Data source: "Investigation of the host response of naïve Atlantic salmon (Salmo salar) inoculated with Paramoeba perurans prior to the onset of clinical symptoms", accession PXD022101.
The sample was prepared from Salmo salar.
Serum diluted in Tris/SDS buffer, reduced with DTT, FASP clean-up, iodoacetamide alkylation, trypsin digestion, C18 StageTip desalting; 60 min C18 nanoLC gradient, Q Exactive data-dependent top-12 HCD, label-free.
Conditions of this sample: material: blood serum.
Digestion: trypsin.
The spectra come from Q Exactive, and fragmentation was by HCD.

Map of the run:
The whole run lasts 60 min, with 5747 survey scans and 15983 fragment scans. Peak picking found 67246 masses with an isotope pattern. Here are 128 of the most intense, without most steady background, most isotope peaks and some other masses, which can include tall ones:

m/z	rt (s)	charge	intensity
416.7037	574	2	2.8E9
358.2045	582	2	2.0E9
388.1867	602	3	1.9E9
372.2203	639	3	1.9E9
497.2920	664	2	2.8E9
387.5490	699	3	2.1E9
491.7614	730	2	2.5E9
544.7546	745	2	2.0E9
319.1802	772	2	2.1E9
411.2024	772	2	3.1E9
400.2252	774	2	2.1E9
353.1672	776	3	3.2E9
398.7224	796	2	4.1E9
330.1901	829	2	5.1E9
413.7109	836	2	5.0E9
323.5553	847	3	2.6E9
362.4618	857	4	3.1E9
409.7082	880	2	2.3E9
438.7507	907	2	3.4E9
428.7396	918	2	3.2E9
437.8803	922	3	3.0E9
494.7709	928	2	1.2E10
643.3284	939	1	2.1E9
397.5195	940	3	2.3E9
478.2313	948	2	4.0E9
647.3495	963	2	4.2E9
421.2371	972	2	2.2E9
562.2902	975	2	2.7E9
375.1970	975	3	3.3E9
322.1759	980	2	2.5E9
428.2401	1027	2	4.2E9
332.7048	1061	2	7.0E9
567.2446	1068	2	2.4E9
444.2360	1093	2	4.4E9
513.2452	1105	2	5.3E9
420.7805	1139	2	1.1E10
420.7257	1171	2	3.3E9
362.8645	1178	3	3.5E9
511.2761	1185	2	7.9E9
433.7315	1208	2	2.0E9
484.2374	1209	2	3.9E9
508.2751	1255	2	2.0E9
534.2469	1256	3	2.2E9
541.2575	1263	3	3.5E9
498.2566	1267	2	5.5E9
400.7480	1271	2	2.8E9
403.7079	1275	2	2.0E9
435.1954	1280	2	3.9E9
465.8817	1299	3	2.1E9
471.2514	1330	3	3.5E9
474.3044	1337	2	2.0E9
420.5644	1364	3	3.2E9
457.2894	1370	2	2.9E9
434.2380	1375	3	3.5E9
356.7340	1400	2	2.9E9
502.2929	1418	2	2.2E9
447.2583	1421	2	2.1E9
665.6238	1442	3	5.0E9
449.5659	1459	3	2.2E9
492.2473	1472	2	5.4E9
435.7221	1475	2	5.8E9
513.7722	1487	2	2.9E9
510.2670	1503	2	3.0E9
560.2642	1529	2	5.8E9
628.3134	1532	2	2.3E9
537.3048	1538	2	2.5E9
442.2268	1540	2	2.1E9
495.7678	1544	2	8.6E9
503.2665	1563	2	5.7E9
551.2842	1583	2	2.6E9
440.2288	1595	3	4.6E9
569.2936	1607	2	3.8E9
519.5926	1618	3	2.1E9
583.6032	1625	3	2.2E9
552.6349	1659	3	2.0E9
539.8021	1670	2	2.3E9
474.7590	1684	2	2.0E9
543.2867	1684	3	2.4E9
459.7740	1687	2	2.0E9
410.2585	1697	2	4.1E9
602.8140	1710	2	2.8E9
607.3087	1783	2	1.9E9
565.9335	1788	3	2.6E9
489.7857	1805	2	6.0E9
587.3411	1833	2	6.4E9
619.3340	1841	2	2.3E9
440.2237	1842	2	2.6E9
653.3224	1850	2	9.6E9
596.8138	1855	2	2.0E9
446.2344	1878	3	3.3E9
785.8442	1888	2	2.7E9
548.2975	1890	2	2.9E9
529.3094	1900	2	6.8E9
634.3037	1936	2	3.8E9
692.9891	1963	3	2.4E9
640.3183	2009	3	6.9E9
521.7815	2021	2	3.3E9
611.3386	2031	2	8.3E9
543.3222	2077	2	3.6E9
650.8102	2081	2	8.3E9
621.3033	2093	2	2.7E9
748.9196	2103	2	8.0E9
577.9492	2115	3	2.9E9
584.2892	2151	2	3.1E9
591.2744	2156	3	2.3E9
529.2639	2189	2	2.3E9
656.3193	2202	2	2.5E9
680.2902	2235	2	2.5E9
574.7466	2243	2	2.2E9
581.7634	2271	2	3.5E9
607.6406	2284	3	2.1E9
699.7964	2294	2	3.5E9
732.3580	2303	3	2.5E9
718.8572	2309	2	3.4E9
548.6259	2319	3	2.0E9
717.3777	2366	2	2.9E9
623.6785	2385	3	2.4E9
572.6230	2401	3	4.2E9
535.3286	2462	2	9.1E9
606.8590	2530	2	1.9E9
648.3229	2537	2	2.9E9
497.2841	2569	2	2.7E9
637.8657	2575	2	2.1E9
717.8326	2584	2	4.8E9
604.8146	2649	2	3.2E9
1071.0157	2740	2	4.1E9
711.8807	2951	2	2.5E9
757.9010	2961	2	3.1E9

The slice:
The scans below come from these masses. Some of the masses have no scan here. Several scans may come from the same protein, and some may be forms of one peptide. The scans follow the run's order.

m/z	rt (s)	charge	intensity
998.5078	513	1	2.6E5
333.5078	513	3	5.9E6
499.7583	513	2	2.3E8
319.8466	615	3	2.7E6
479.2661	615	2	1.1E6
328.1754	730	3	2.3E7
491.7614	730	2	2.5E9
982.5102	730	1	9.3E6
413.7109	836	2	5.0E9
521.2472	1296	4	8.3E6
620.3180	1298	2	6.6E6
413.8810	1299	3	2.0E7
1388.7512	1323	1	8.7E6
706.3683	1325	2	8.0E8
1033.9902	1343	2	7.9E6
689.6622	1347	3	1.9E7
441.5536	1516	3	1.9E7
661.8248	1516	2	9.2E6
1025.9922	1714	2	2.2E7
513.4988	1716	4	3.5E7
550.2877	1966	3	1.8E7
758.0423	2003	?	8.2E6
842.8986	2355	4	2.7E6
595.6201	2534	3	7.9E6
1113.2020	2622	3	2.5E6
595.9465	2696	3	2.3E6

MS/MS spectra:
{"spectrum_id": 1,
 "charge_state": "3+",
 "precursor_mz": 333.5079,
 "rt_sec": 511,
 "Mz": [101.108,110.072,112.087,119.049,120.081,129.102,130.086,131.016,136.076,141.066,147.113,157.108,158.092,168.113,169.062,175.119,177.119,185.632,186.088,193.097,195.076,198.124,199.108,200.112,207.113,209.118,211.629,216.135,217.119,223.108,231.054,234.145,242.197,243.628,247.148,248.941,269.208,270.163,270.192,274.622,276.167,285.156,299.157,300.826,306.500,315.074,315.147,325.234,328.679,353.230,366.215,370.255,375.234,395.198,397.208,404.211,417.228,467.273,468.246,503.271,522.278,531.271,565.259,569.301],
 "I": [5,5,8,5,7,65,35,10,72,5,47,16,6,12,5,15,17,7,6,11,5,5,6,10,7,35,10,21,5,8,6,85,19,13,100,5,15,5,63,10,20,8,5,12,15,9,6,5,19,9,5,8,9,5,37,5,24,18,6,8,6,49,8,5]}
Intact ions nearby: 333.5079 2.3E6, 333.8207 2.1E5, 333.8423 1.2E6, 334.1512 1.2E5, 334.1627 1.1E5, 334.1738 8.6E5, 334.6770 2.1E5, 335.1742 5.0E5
Top candidate: RLM[+15.9949]NAYSK, 99%
Source protein: Apolipoprotein A-II (LOC106605687, A0A1S3RYP1)
Ion assignments: 147.113 y1+ | 234.145 y2+ | 397.208 y3+ | 199.108 y3++ | 468.246 y4+ | 270.192 b2+ | 417.228 b3+ | 209.118 b3++ | 531.271 b4+ | 129.102 y1-H2O+ | 130.086 y1-NH3+ | 216.135 y2-H2O+ | 217.119 y2-NH3+ | 565.259 y5-NH3+ | 353.230 b3-CH4SO+ | 200.112 b3-H2O++ | 467.273 b4-CH4SO+ | 242.197 a2+ | 158.092 int NA-CO | 186.088 int NA | 101.108 K immonium | 112.087 R-NH3 immonium | 136.076 Y immonium

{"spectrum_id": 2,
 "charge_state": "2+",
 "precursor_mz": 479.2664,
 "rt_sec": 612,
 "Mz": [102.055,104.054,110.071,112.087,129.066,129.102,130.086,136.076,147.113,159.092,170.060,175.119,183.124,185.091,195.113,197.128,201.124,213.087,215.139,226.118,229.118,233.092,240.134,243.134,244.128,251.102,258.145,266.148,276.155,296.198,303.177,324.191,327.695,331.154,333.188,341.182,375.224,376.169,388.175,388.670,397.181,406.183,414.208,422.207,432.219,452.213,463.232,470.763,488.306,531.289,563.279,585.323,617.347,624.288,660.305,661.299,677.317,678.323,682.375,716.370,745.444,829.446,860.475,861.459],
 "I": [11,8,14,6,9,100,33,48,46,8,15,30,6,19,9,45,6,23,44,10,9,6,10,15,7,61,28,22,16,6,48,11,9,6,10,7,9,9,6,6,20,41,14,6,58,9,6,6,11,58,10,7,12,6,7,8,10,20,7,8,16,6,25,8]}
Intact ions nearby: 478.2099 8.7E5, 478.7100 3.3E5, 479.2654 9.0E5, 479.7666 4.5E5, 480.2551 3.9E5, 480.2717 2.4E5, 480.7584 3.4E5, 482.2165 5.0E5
Top candidate: PDKELVEK, 99%
Source protein: Apolipoprotein A-II (LOC106605687, A0A1S3RYP1)
Ion assignments: 147.113 y1+ | 276.155 y2+ | 375.224 y3+ | 488.306 y4+ | 617.347 y5+ | 745.444 y6+ | 860.475 y7+ | 213.087 b2+ | 341.182 b3+ | 682.375 b6+ | 129.102 y1-H2O+ | 130.086 y1-NH3+ | 258.145 y2-H2O+ | 452.213 b4-H2O+ | 185.091 a2+ | 102.055 E immonium

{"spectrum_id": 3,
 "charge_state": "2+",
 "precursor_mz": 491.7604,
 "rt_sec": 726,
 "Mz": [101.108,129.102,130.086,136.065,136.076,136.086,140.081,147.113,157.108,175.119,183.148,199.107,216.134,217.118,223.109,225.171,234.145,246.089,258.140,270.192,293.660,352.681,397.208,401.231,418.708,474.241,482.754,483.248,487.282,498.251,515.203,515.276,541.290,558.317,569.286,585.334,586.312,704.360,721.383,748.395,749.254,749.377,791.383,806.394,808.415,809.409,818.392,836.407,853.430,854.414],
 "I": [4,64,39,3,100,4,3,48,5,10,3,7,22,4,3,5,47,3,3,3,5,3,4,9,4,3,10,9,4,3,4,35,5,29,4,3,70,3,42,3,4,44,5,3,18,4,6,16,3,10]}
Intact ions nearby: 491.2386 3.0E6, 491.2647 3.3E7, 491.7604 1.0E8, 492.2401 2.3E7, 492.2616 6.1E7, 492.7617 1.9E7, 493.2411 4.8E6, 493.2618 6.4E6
Compared with scan 1, the neutral mass is about 16.00 Da lighter. Recurring here: that scan's b2+, y1+, y2+ and y3+. Shifted by that mass: that scan's b3+ to 401.231, b4+ to 515.276.
Top candidate: RLMNAYSK, 99%
Source protein: Apolipoprotein A-II (LOC106605687, A0A1S3RYP1)
Ion assignments: 147.113 y1+ | 234.145 y2+ | 397.208 y3+ | 270.192 b2+ | 401.231 b3+ | 515.276 b4+ | 258.140 b4++ | 586.312 b5+ | 293.660 b5++ | 749.377 b6+ | 836.407 b7+ | 418.708 b7++ | 129.102 y1-H2O+ | 130.086 y1-NH3+ | 216.134 y2-H2O+ | 217.118 y2-NH3+ | 498.251 b4-NH3+ | 569.286 b5-NH3+ | 818.392 b7-H2O+ | 487.282 a4+ | 558.317 a5+ | 721.383 a6+ | 808.415 a7+ | 482.754 prec-H2O++ | 483.248 prec-NH3++ | 246.089 int MN | 101.108 K immonium | 136.076 Y immonium

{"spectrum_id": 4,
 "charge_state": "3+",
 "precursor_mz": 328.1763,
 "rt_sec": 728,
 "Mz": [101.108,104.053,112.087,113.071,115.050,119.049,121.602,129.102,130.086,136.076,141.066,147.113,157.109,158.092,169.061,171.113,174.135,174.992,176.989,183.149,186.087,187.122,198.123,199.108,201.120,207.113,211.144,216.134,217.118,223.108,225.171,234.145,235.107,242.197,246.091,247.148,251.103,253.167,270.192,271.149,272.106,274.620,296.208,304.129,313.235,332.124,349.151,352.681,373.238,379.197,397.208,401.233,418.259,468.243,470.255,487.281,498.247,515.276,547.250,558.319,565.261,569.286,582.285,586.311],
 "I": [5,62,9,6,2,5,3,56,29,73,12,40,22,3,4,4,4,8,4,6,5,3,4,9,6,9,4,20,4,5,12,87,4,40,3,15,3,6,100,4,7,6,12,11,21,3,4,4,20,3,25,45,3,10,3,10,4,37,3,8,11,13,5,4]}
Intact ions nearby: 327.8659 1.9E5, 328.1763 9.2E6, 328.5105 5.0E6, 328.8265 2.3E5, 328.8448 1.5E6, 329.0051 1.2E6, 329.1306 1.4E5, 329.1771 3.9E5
Same neutral mass as scan 3, at another charge and at about the same time. Shared peaks include that scan's b2+, b3+, b4+, b5+, y1+, y2+ and y3+.
Top candidate: RLMNAYSK, 99%
Source protein: Apolipoprotein A-II (LOC106605687, A0A1S3RYP1)
Ion assignments: 147.113 y1+ | 234.145 y2+ | 397.208 y3+ | 199.108 y3++ | 468.243 y4+ | 582.285 y5+ | 270.192 b2+ | 401.233 b3+ | 201.120 b3++ | 515.276 b4+ | 586.311 b5+ | 129.102 y1-H2O+ | 130.086 y1-NH3+ | 216.134 y2-H2O+ | 217.118 y2-NH3+ | 379.197 y3-H2O+ | 565.261 y5-NH3+ | 253.167 b2-NH3+ | 498.247 b4-NH3+ | 569.286 b5-NH3+ | 242.197 a2+ | 373.238 a3+ | 487.281 a4+ | 558.319 a5+ | 158.092 int NA-CO | 186.087 int NA | 207.113 int AY-CO | 223.108 int YS-CO | 235.107 int AY | 246.091 int MN | 251.103 int YS | 349.151 int NAY | 101.108 K immonium | 104.053 M immonium | 112.087 R-NH3 immonium | 136.076 Y immonium

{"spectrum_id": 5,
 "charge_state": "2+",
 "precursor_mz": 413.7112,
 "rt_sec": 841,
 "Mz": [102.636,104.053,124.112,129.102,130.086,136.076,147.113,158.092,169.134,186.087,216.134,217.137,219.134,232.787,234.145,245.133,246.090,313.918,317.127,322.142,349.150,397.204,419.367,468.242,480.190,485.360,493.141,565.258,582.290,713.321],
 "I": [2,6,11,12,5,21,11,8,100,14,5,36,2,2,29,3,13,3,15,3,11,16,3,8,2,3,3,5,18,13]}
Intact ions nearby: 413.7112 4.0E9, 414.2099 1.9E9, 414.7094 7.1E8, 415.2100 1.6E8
Against scan 3, the neutral mass is about 156.10 Da lighter. Recurring here: that scan's y1+, y2+ and y3+. Shifted by that mass: scan 3's b3+ to 245.133 (b2+ here).
Top candidate: LMNAYSK, 99%
Source protein: Apolipoprotein A-II (LOC106605687, A0A1S3RYP1)
Ion assignments: 147.113 y1+ | 234.145 y2+ | 397.204 y3+ | 468.242 y4+ | 582.290 y5+ | 713.321 y6+ | 245.133 b2+ | 129.102 y1-H2O+ | 130.086 y1-NH3+ | 216.134 y2-H2O+ | 565.258 y5-NH3+ | 217.137 a2+ | 158.092 int NA-CO | 186.087 int NA | 246.090 int MN | 317.127 int MNA | 322.142 int AYS | 349.150 int NAY | 480.190 int MNAY | 104.053 M immonium | 136.076 Y immonium

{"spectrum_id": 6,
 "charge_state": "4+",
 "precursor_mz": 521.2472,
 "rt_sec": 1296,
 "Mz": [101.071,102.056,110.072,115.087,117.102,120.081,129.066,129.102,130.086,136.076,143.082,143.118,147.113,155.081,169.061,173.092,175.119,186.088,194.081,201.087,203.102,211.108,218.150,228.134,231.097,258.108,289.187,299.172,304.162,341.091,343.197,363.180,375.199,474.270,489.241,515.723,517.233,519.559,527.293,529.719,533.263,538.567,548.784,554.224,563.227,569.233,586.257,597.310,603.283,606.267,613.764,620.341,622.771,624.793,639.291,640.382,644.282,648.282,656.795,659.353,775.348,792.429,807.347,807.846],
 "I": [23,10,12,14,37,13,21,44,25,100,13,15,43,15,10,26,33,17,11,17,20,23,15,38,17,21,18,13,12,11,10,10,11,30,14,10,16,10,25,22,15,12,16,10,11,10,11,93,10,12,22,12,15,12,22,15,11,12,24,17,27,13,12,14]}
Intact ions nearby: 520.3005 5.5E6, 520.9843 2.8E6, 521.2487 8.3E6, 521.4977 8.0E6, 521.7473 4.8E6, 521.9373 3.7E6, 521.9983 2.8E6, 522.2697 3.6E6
Top candidate: VQAAVGPM[+15.9949]TESLGQGQGQAAK + a potassium ion in place of a proton (+37.956 Da) (site open), 80%; alternatively VQAAVGP[+15.9949]MTESLGQGQGQAAK plus a potassium ion in place of a proton (+37.956 Da), site not determined, 10%
The site of the modification is ambiguous.
Source protein: Apolipoprotein A-II (LOC106605687, A0A1S3RYP1)
Ion assignments (top candidate): 147.113 y1+ | 218.150 y2+ | 289.187 y3+ | 474.270 y5+ | 659.353 y7+ | 606.267 y12++ | 656.795 y13++ | 807.347 y16++ | 228.134 b2+ | 299.172 b3+ | 129.102 y1-H2O+ | 130.086 y1-NH3+ | 648.282 y13-NH3++ | 211.108 b2-NH3+ | 101.071 Q immonium | 807.846 y16++ iso1

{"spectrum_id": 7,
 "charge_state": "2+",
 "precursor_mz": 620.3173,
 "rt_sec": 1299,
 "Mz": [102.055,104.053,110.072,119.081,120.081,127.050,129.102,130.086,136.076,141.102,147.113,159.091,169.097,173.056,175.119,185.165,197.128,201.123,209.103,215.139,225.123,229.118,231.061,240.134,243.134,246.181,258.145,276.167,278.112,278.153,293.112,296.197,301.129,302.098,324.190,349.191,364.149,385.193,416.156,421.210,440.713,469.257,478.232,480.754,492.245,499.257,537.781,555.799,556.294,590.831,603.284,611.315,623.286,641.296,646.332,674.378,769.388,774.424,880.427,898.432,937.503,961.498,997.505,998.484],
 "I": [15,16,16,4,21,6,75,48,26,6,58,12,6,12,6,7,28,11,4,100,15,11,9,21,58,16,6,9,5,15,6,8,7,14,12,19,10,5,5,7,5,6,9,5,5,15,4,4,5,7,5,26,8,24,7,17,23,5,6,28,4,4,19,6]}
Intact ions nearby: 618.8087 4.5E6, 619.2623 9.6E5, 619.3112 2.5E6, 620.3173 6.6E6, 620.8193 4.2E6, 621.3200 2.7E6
Top candidate: ELVEKYEAMK, 99%
Source protein: Apolipoprotein A-II (LOC106605687, A0A1S3RYP1)
Ion assignments: 147.113 y1+ | 278.153 y2+ | 349.191 y3+ | 478.232 y4+ | 641.296 y5+ | 769.388 y6+ | 385.193 y6++ | 898.432 y7+ | 997.505 y8+ | 499.257 y8++ | 555.799 y9++ | 243.134 b2+ | 129.102 y1-H2O+ | 130.086 y1-NH3+ | 623.286 y5-H2O+ | 880.427 y7-H2O+ | 440.713 y7-H2O++ | 225.123 b2-H2O+ | 324.190 b3-H2O+ | 102.055 a1+ | 215.139 a2+ | 611.315 prec-H2O++ | 201.123 int VE-CO | 229.118 int VE | 240.134 int EK-H2O | 258.145 int EK | 293.112 int YE | 364.149 int YEA | 421.210 int EKY | 492.245 int KYEA | 104.053 M immonium | 136.076 Y immonium

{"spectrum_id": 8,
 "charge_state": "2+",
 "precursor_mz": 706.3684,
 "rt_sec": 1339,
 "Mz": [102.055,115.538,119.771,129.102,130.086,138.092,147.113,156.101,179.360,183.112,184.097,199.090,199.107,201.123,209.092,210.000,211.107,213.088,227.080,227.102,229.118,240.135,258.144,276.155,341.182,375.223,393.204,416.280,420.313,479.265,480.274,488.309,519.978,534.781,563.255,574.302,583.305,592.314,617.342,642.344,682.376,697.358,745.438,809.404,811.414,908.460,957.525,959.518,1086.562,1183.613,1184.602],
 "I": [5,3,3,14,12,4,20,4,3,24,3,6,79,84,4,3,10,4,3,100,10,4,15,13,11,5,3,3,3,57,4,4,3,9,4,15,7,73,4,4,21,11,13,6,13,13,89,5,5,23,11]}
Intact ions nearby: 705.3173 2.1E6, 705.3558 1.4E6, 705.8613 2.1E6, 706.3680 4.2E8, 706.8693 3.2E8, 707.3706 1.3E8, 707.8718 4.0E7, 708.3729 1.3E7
Compared with scan 2, the neutral mass is about 454.20 Da heavier. The peaks in common include scan 2's y1+, y2+, y3+, y4+ and y6+.
Top candidate: EVPEPDKELVEK, 99%
Source protein: Apolipoprotein A-II (LOC106605687, A0A1S3RYP1)
Ion assignments: 147.113 y1+ | 276.155 y2+ | 375.223 y3+ | 488.309 y4+ | 745.438 y6+ | 957.525 y8+ | 479.265 y8++ | 1086.562 y9+ | 1183.613 y10+ | 592.314 y10++ | 229.118 b2+ | 129.102 y1-H2O+ | 130.086 y1-NH3+ | 258.144 y2-H2O+ | 534.781 y9-H2O++ | 583.305 y10-H2O++ | 211.107 b2-H2O+ | 102.055 a1+ | 201.123 a2+ | 697.358 prec-H2O++ | 199.107 int PE-CO | 209.092 int PE-H2O | 213.088 int PD | 227.102 int PE | 341.182 int PDK | 682.376 int PDKELV

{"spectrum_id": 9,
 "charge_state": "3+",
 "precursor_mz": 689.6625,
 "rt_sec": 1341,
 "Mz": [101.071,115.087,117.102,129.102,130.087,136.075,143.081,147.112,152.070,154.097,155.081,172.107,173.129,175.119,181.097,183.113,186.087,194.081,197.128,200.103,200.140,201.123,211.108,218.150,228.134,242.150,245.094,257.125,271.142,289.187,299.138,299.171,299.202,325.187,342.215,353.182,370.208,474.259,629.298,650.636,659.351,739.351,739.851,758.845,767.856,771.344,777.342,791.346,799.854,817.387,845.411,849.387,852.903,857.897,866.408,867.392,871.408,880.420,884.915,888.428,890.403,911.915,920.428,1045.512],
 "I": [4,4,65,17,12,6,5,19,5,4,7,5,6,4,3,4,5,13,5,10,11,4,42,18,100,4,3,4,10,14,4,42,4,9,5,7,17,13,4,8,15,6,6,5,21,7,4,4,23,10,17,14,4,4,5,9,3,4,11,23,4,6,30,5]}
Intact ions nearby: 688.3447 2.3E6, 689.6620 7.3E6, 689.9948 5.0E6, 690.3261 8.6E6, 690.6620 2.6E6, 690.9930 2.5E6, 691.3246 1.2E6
Top candidate: VQAAVGPM[+15.9949]TESLGEGQGQAAK with a sodium ion in place of a proton (+21.982 Da); the site is not settled, 85%; alternatively VQAAVGP[+15.9949]MTESLGEGQGQAAK, carrying a sodium ion in place of a proton (+21.982 Da) at an undetermined site, 5%
The site of the modification is ambiguous.
Source protein: Apolipoprotein A-II (LOC106605687, A0A1S3RYP1) (or a close relative)
Ion assignments (top candidate): 147.112 y1+ | 218.150 y2+ | 289.187 y3+ | 474.259 y5+ | 659.351 y7+ | 845.411 y9+ | 1045.512 y11+ | 771.344 y15++ | 799.854 y16++ | 849.387 y17++ | 884.915 y18++ | 920.428 y19++ | 228.134 b2+ | 299.171 b3+ | 370.208 b4+ | 129.102 y1-H2O+ | 130.087 y1-NH3+ | 201.123 y2-NH3+ | 739.351 y15-CH4SO++ | 767.856 y16-CH4SO++ | 791.346 y16-NH3++ | 817.387 y17-CH4SO++ | 888.428 y19-CH4SO++ | 911.915 y19-NH3++ | 211.108 b2-NH3+ | 353.182 b4-NH3+ | 200.140 a2+ | 342.215 a4+ | 115.087 int AA-CO | 143.081 int AA | 155.081 int GP | 172.107 int QA-CO | 186.087 int GQ | 200.103 int QA | 242.150 int AAV | 245.094 int PM[+15.9949] | 257.125 int GQA | 271.142 int QAA | 325.187 int AVGP | 101.071 Q immonium | 739.851 y15-CH4SO++ iso1

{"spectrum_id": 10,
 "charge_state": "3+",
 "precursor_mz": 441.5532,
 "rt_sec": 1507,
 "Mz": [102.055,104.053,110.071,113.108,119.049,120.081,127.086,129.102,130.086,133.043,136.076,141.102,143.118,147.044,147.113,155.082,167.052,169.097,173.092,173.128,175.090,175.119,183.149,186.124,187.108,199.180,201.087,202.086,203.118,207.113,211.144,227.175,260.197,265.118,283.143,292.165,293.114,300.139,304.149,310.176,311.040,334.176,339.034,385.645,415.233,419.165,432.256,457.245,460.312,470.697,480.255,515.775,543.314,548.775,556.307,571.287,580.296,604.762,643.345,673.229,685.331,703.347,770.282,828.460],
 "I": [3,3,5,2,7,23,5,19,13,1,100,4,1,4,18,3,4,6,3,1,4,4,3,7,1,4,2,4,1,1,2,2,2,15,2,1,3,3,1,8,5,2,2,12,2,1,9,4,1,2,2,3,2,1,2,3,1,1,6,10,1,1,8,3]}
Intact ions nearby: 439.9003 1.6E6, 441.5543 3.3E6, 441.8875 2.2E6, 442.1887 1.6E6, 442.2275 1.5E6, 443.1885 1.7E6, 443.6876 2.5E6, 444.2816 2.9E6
Top candidate: YEAMK[+57.0215]SVFYK, 90%
Source protein: Apolipoprotein A-II (LOC106605687, A0A1S3RYP1)
Ion assignments: 147.113 y1+ | 310.176 y2+ | 457.245 y3+ | 556.307 y4+ | 643.345 y5+ | 828.460 y6+ | 480.255 y7++ | 515.775 y8++ | 580.296 y9++ | 293.114 b2+ | 129.102 y1-H2O+ | 130.086 y1-NH3+ | 292.165 y2-H2O+ | 571.287 y9-H2O++ | 265.118 a2+ | 169.097 int SV-H2O | 173.092 int EA-CO | 187.108 int SV | 201.087 int EA | 334.176 int SVF | 102.055 E immonium | 104.053 M immonium | 120.081 F immonium | 136.076 Y immonium

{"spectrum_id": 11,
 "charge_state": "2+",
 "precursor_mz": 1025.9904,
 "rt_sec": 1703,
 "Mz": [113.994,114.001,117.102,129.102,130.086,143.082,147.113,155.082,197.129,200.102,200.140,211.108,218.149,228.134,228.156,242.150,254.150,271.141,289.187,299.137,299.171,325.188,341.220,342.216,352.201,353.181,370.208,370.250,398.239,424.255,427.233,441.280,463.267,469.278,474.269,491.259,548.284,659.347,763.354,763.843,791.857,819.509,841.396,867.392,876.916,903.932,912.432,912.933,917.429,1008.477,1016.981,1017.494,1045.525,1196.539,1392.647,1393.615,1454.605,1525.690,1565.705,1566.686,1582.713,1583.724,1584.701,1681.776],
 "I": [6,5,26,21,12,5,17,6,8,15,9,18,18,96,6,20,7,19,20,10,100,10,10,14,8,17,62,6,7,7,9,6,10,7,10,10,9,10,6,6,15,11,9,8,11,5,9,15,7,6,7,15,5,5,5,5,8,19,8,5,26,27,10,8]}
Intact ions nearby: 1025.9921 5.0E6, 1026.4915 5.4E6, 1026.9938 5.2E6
Relative to scan 9, the neutral mass is about 16.00 Da lighter. Recurring here: scan 9's b2+, b3+, b4+, y1+, y2+, y3+, y5+ and y7+. Moved by the same mass, divided by the ion's charge: scan 9's y15++ to 763.354, y16++ to 791.857, y17++ to 841.396, y18++ to 876.916, y19++ to 912.432.
Top candidate: VQAAVGPMTESLGEGQGQAAK and a sodium ion in place of a proton (+21.982 Da), position not fixed by the fragments, 90%
Source protein: Apolipoprotein A-II (LOC106605687, A0A1S3RYP1) (or a close relative)
Ion assignments: 147.113 y1+ | 218.149 y2+ | 289.187 y3+ | 474.269 y5+ | 659.347 y7+ | 867.392 y9+ | 1196.539 y12+ | 1525.690 y15+ | 763.354 y15++ | 1582.713 y16+ | 791.857 y16++ | 1681.776 y17+ | 841.396 y17++ | 876.916 y18++ | 912.432 y19++ | 228.134 b2+ | 299.171 b3+ | 370.208 b4+ | 469.278 b5+ | 1392.647 b14+ | 129.102 y1-H2O+ | 130.086 y1-NH3+ | 211.108 b2-NH3+ | 352.201 b4-H2O+ | 353.181 b4-NH3+ | 200.140 a2+ | 342.216 a4+ | 441.280 a5+ | 1016.981 prec-H2O++ | 143.082 int AA | 155.082 int GP | 200.102 int QA | 242.150 int AAV | 254.150 int VGP | 271.141 int QAA | 325.188 int AVGP | 912.933 y19++ iso1 | 1583.724 y16+ iso1

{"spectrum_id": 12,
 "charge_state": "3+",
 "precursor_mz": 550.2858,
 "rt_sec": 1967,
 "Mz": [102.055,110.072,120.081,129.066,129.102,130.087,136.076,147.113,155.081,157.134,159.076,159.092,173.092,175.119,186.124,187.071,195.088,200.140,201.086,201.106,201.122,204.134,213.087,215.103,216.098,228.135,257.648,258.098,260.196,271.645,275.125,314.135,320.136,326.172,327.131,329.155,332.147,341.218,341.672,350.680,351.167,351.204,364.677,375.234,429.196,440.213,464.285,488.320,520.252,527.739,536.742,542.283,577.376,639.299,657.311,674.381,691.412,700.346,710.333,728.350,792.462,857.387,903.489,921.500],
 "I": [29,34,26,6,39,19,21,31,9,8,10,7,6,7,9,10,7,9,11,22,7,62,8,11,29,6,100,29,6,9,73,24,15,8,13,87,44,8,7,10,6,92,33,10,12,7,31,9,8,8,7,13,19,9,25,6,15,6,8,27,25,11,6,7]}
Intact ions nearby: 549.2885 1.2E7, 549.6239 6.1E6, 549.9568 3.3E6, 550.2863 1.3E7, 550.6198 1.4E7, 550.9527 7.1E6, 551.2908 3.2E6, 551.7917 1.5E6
Top candidate: HHGPIDAETNLIFGK, 99%
Source protein: Complement C1q-like protein 2 (LOC106609001, A0A1S3SEM2)
Ion assignments: 147.113 y1+ | 204.134 y2+ | 351.204 y3+ | 464.285 y4+ | 577.376 y5+ | 691.412 y6+ | 792.462 y7+ | 921.500 y8+ | 275.125 b2+ | 332.147 b3+ | 429.196 b4+ | 215.103 b4++ | 542.283 b5+ | 271.645 b5++ | 657.311 b6+ | 329.155 b6++ | 728.350 b7+ | 364.677 b7++ | 857.387 b8+ | 536.742 b10++ | 129.102 y1-H2O+ | 130.087 y1-NH3+ | 186.124 y2-H2O+ | 674.381 y6-NH3+ | 903.489 y8-H2O+ | 314.135 b3-H2O+ | 639.299 b6-H2O+ | 710.333 b7-H2O+ | 527.739 b10-H2O++ | 155.081 int GP | 159.076 int DA-CO | 173.092 int AE-CO | 187.071 int DA | 195.088 int HG | 200.140 int NL-CO | 201.086 int AE | 216.098 int TN | 228.135 int NL | 326.172 int PID | 341.218 int NLI | 102.055 E immonium | 110.072 H immonium | 120.081 F immonium

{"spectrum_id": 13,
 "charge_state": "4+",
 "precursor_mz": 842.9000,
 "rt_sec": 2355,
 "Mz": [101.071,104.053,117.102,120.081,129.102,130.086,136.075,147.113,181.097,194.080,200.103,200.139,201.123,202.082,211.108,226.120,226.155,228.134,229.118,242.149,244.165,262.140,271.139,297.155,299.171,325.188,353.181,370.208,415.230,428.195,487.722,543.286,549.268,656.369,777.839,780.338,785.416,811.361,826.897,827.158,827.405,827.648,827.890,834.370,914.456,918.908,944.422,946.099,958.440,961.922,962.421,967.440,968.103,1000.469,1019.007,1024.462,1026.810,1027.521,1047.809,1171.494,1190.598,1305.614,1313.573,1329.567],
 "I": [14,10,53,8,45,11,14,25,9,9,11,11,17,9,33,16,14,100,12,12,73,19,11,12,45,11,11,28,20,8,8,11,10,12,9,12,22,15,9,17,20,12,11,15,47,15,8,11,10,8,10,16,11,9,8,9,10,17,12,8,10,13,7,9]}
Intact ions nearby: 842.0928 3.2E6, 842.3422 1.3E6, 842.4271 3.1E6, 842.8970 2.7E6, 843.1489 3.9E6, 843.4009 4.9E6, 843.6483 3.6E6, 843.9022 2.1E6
Top candidate: VQAAVGPM[+15.9949]TESLGQGQGQAAKDYIEELQGNPK with a potassium ion in place of a proton (+37.956 Da) (unlocalised), 35%
Source protein: Apolipoprotein A-II (LOC106605687, A0A1S3RYP1), if the peptide is right
Ion assignments: 147.113 y1+ | 244.165 y2+ | 415.230 y4+ | 543.286 y5+ | 656.369 y6+ | 785.416 y7+ | 914.456 y8+ | 1190.598 y10+ | 967.440 y27+++ | 228.134 b2+ | 299.171 b3+ | 370.208 b4+ | 1000.469 b10+ | 129.102 y1-H2O+ | 130.086 y1-NH3+ | 226.155 y2-H2O+ | 211.108 b2-NH3+ | 353.181 b4-NH3+ | 200.139 a2+ | 826.897 prec-CH4SO++++ | 200.103 int QA | 201.123 int SL | 242.149 int LQ | 271.139 int QAA | 325.188 int AVGP | 101.071 Q immonium | 104.053 M immonium | 136.075 Y immonium

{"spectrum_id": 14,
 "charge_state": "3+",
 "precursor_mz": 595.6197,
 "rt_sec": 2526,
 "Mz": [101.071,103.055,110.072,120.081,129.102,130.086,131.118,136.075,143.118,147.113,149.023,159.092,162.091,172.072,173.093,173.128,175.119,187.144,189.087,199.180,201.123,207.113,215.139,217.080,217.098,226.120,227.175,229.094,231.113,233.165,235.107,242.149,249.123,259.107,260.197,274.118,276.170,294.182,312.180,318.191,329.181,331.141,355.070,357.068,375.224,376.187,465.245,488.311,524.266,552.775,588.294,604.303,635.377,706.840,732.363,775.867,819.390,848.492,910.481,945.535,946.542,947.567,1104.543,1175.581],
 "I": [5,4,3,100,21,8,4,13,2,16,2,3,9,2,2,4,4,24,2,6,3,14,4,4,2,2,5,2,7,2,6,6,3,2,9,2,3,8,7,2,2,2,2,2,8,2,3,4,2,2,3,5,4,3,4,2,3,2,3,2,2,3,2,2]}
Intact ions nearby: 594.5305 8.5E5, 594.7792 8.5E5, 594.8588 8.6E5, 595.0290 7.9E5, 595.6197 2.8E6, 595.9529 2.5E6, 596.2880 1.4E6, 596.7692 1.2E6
Top candidate: FSGNGFAGHDMGLSIFK, 99%
Source protein: Complement C1q-like protein 2 (LOC106609001, A0A1S3SEM2)
Ion assignments: 147.113 y1+ | 294.182 y2+ | 910.481 y8+ | 524.266 y9++ | 1104.543 y10+ | 552.775 y10++ | 1175.581 y11+ | 588.294 y11++ | 775.867 y15++ | 819.390 y16++ | 235.107 b2+ | 129.102 y1-H2O+ | 130.086 y1-NH3+ | 276.170 y2-H2O+ | 217.098 b2-H2O+ | 274.118 b3-H2O+ | 207.113 a2+ | 172.072 int GN | 173.128 int LS-CO | 201.123 int LS | 229.094 int GNG | 110.072 H immonium | 120.081 F immonium

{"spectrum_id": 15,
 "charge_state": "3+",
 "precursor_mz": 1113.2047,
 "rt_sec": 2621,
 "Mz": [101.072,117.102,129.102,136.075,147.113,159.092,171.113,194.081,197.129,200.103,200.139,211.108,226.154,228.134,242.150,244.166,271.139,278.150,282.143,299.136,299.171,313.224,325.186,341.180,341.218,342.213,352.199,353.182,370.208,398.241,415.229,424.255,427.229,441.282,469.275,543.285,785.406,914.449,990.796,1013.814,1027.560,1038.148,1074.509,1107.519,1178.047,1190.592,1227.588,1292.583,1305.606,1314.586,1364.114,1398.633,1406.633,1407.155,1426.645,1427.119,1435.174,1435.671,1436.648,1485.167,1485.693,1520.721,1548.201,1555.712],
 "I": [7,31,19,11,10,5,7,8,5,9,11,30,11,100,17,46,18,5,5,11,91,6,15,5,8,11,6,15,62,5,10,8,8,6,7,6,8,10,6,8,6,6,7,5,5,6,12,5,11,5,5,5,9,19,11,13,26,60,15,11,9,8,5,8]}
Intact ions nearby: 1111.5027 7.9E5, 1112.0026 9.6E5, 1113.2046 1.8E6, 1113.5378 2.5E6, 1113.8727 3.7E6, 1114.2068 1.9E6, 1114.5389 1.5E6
Top candidate: VQAAVGPMTESLGEGQGQAAKDYIEELQGNPK with a sodium ion in place of a proton (+21.982 Da); the site is not settled, 40%
Source protein: Apolipoprotein A-II (LOC106605687, A0A1S3RYP1) (or a close relative), if the peptide is right
Ion assignments: 147.113 y1+ | 244.166 y2+ | 415.229 y4+ | 543.285 y5+ | 785.406 y7+ | 914.449 y8+ | 1027.560 y9+ | 1190.592 y10+ | 1406.633 y26++ | 1435.174 y27++ | 1013.814 y29+++ | 228.134 b2+ | 299.171 b3+ | 370.208 b4+ | 469.275 b5+ | 1555.712 b16+ | 1074.509 b22++ | 129.102 y1-H2O+ | 226.154 y2-H2O+ | 341.180 y3-NH3+ | 1426.645 y27-NH3++ | 211.108 b2-NH3+ | 282.143 b3-NH3+ | 352.199 b4-H2O+ | 353.182 b4-NH3+ | 200.139 a2+ | 342.213 a4+ | 441.282 a5+ | 1107.519 prec-NH3+++ | 171.113 int AV | 200.103 int QA | 242.150 int LQ | 271.139 int QAA | 325.186 int AVGP | 101.072 Q immonium | 136.075 Y immonium | 1435.671 y27++ iso1

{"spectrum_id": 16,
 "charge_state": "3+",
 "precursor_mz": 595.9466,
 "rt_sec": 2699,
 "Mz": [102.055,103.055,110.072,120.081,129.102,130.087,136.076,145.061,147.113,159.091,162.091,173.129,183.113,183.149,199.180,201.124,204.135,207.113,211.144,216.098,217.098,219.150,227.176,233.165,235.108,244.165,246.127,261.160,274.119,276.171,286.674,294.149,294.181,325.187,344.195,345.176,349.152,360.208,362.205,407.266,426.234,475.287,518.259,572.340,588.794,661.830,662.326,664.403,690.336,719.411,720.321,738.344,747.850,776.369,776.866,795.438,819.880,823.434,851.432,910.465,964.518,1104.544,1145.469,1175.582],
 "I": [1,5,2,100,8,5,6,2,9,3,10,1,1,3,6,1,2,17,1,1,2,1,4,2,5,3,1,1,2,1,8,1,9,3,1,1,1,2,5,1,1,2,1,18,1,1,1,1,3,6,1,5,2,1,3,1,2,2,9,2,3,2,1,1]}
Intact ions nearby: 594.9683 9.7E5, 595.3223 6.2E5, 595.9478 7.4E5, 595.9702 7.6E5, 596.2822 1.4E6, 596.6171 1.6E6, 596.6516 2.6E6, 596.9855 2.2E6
Relative to scan 14, the neutral mass is about 0.98 Da heavier. The peaks in common include scan 14's b2+, y1+, y2+, y8+, y10+ and y11+. Shifted by that mass, divided by the ion's charge: scan 14's y15++ to 776.369, y16++ to 819.880.
Top candidate: FSGN[+0.9840]GFAGHDMGLSIFK, 98%
Source protein: Complement C1q-like protein 2 (LOC106609001, A0A1S3SEM2)
Ion assignments: 147.113 y1+ | 294.181 y2+ | 407.266 y3+ | 204.135 y3++ | 664.403 y6+ | 795.438 y7+ | 910.465 y8+ | 1104.544 y10+ | 1175.582 y11+ | 661.830 y12++ | 690.336 y13++ | 747.850 y14++ | 776.369 y15++ | 819.880 y16++ | 235.108 b2+ | 129.102 y1-H2O+ | 130.087 y1-NH3+ | 276.171 y2-H2O+ | 217.098 b2-H2O+ | 274.119 b3-H2O+ | 207.113 a2+ | 145.061 int SG | 173.129 int LS-CO | 183.113 int LS-H2O | 201.124 int LS | 233.165 int IF-CO | 261.160 int IF | 110.072 H immonium | 120.081 F immonium | 662.326 y12++ iso1 | 776.866 y15++ iso1

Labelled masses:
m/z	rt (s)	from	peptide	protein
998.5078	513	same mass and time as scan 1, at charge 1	RLM[+15.9949]NAYSK	Apolipoprotein A-II (A0A1S3RYP1)
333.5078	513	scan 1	RLM[+15.9949]NAYSK	Apolipoprotein A-II (A0A1S3RYP1)
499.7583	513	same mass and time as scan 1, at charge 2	RLM[+15.9949]NAYSK	Apolipoprotein A-II (A0A1S3RYP1)
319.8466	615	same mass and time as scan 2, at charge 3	PDKELVEK	Apolipoprotein A-II (A0A1S3RYP1)
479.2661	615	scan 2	PDKELVEK	Apolipoprotein A-II (A0A1S3RYP1)
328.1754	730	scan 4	RLMNAYSK	Apolipoprotein A-II (A0A1S3RYP1)
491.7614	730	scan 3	RLMNAYSK	Apolipoprotein A-II (A0A1S3RYP1)
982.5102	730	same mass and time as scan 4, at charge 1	RLMNAYSK	Apolipoprotein A-II (A0A1S3RYP1)
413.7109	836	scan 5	LMNAYSK	Apolipoprotein A-II (A0A1S3RYP1)
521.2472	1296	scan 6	VQAAVGPM[+15.9949]TESLGQGQGQAAK, carrying a potassium ion in place of a proton (+37.956 Da) at an undetermined site (site uncertain)	Apolipoprotein A-II (A0A1S3RYP1)
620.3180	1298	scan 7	ELVEKYEAMK	Apolipoprotein A-II (A0A1S3RYP1)
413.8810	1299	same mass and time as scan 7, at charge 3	ELVEKYEAMK	Apolipoprotein A-II (A0A1S3RYP1)
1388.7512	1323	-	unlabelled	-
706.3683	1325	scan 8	EVPEPDKELVEK	Apolipoprotein A-II (A0A1S3RYP1)
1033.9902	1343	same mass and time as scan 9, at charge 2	VQAAVGPM[+15.9949]TESLGEGQGQAAK and a sodium ion in place of a proton (+21.982 Da), position not fixed by the fragments (site uncertain)	Apolipoprotein A-II (A0A1S3RYP1) (or a close relative)
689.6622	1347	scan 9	VQAAVGPM[+15.9949]TESLGEGQGQAAK with a sodium ion in place of a proton (+21.982 Da) (unlocalised) (site uncertain)	Apolipoprotein A-II (A0A1S3RYP1) (or a close relative)
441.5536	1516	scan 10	YEAMK[+57.0215]SVFYK	Apolipoprotein A-II (A0A1S3RYP1)
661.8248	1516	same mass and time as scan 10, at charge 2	YEAMK[+57.0215]SVFYK	Apolipoprotein A-II (A0A1S3RYP1)
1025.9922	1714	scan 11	VQAAVGPMTESLGEGQGQAAK with a sodium ion in place of a proton (+21.982 Da); the site is not settled	Apolipoprotein A-II (A0A1S3RYP1) (or a close relative)
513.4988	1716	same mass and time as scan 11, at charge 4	VQAAVGPMTESLGEGQGQAAK with a sodium ion in place of a proton (+21.982 Da) (unlocalised)	Apolipoprotein A-II (A0A1S3RYP1) (or a close relative)
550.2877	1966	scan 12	HHGPIDAETNLIFGK	Complement C1q-like protein 2 (A0A1S3SEM2)
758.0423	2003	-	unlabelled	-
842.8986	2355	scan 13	VQAAVGPM[+15.9949]TESLGQGQGQAAKDYIEELQGNPK plus a potassium ion in place of a proton (+37.956 Da), site not determined (only a guess)	Apolipoprotein A-II (A0A1S3RYP1), if the peptide is right
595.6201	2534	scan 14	FSGNGFAGHDMGLSIFK	Complement C1q-like protein 2 (A0A1S3SEM2)
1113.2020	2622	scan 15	VQAAVGPMTESLGEGQGQAAKDYIEELQGNPK plus a sodium ion in place of a proton (+21.982 Da), site not determined (only a guess)	Apolipoprotein A-II (A0A1S3RYP1) (or a close relative), if the peptide is right
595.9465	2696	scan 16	FSGN[+0.9840]GFAGHDMGLSIFK	Complement C1q-like protein 2 (A0A1S3SEM2)

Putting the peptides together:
- Scans 1, 2, 3, 4, 5, 6, 7, 8, 9, 10 and 11: 8 peptides of Apolipoprotein A-II (LOC106605687, A0A1S3RYP1). These scans cover residues 63-113 of its 185 residues. 1 of the peptides could also come from a close relative. Scans 13 and 15 may belong here too.
- Scans 12, 14 and 16: 2 peptides of Complement C1q-like protein 2 (LOC106609001, A0A1S3SEM2). These scans cover residues 89-103 and 131-147 of its 211 residues.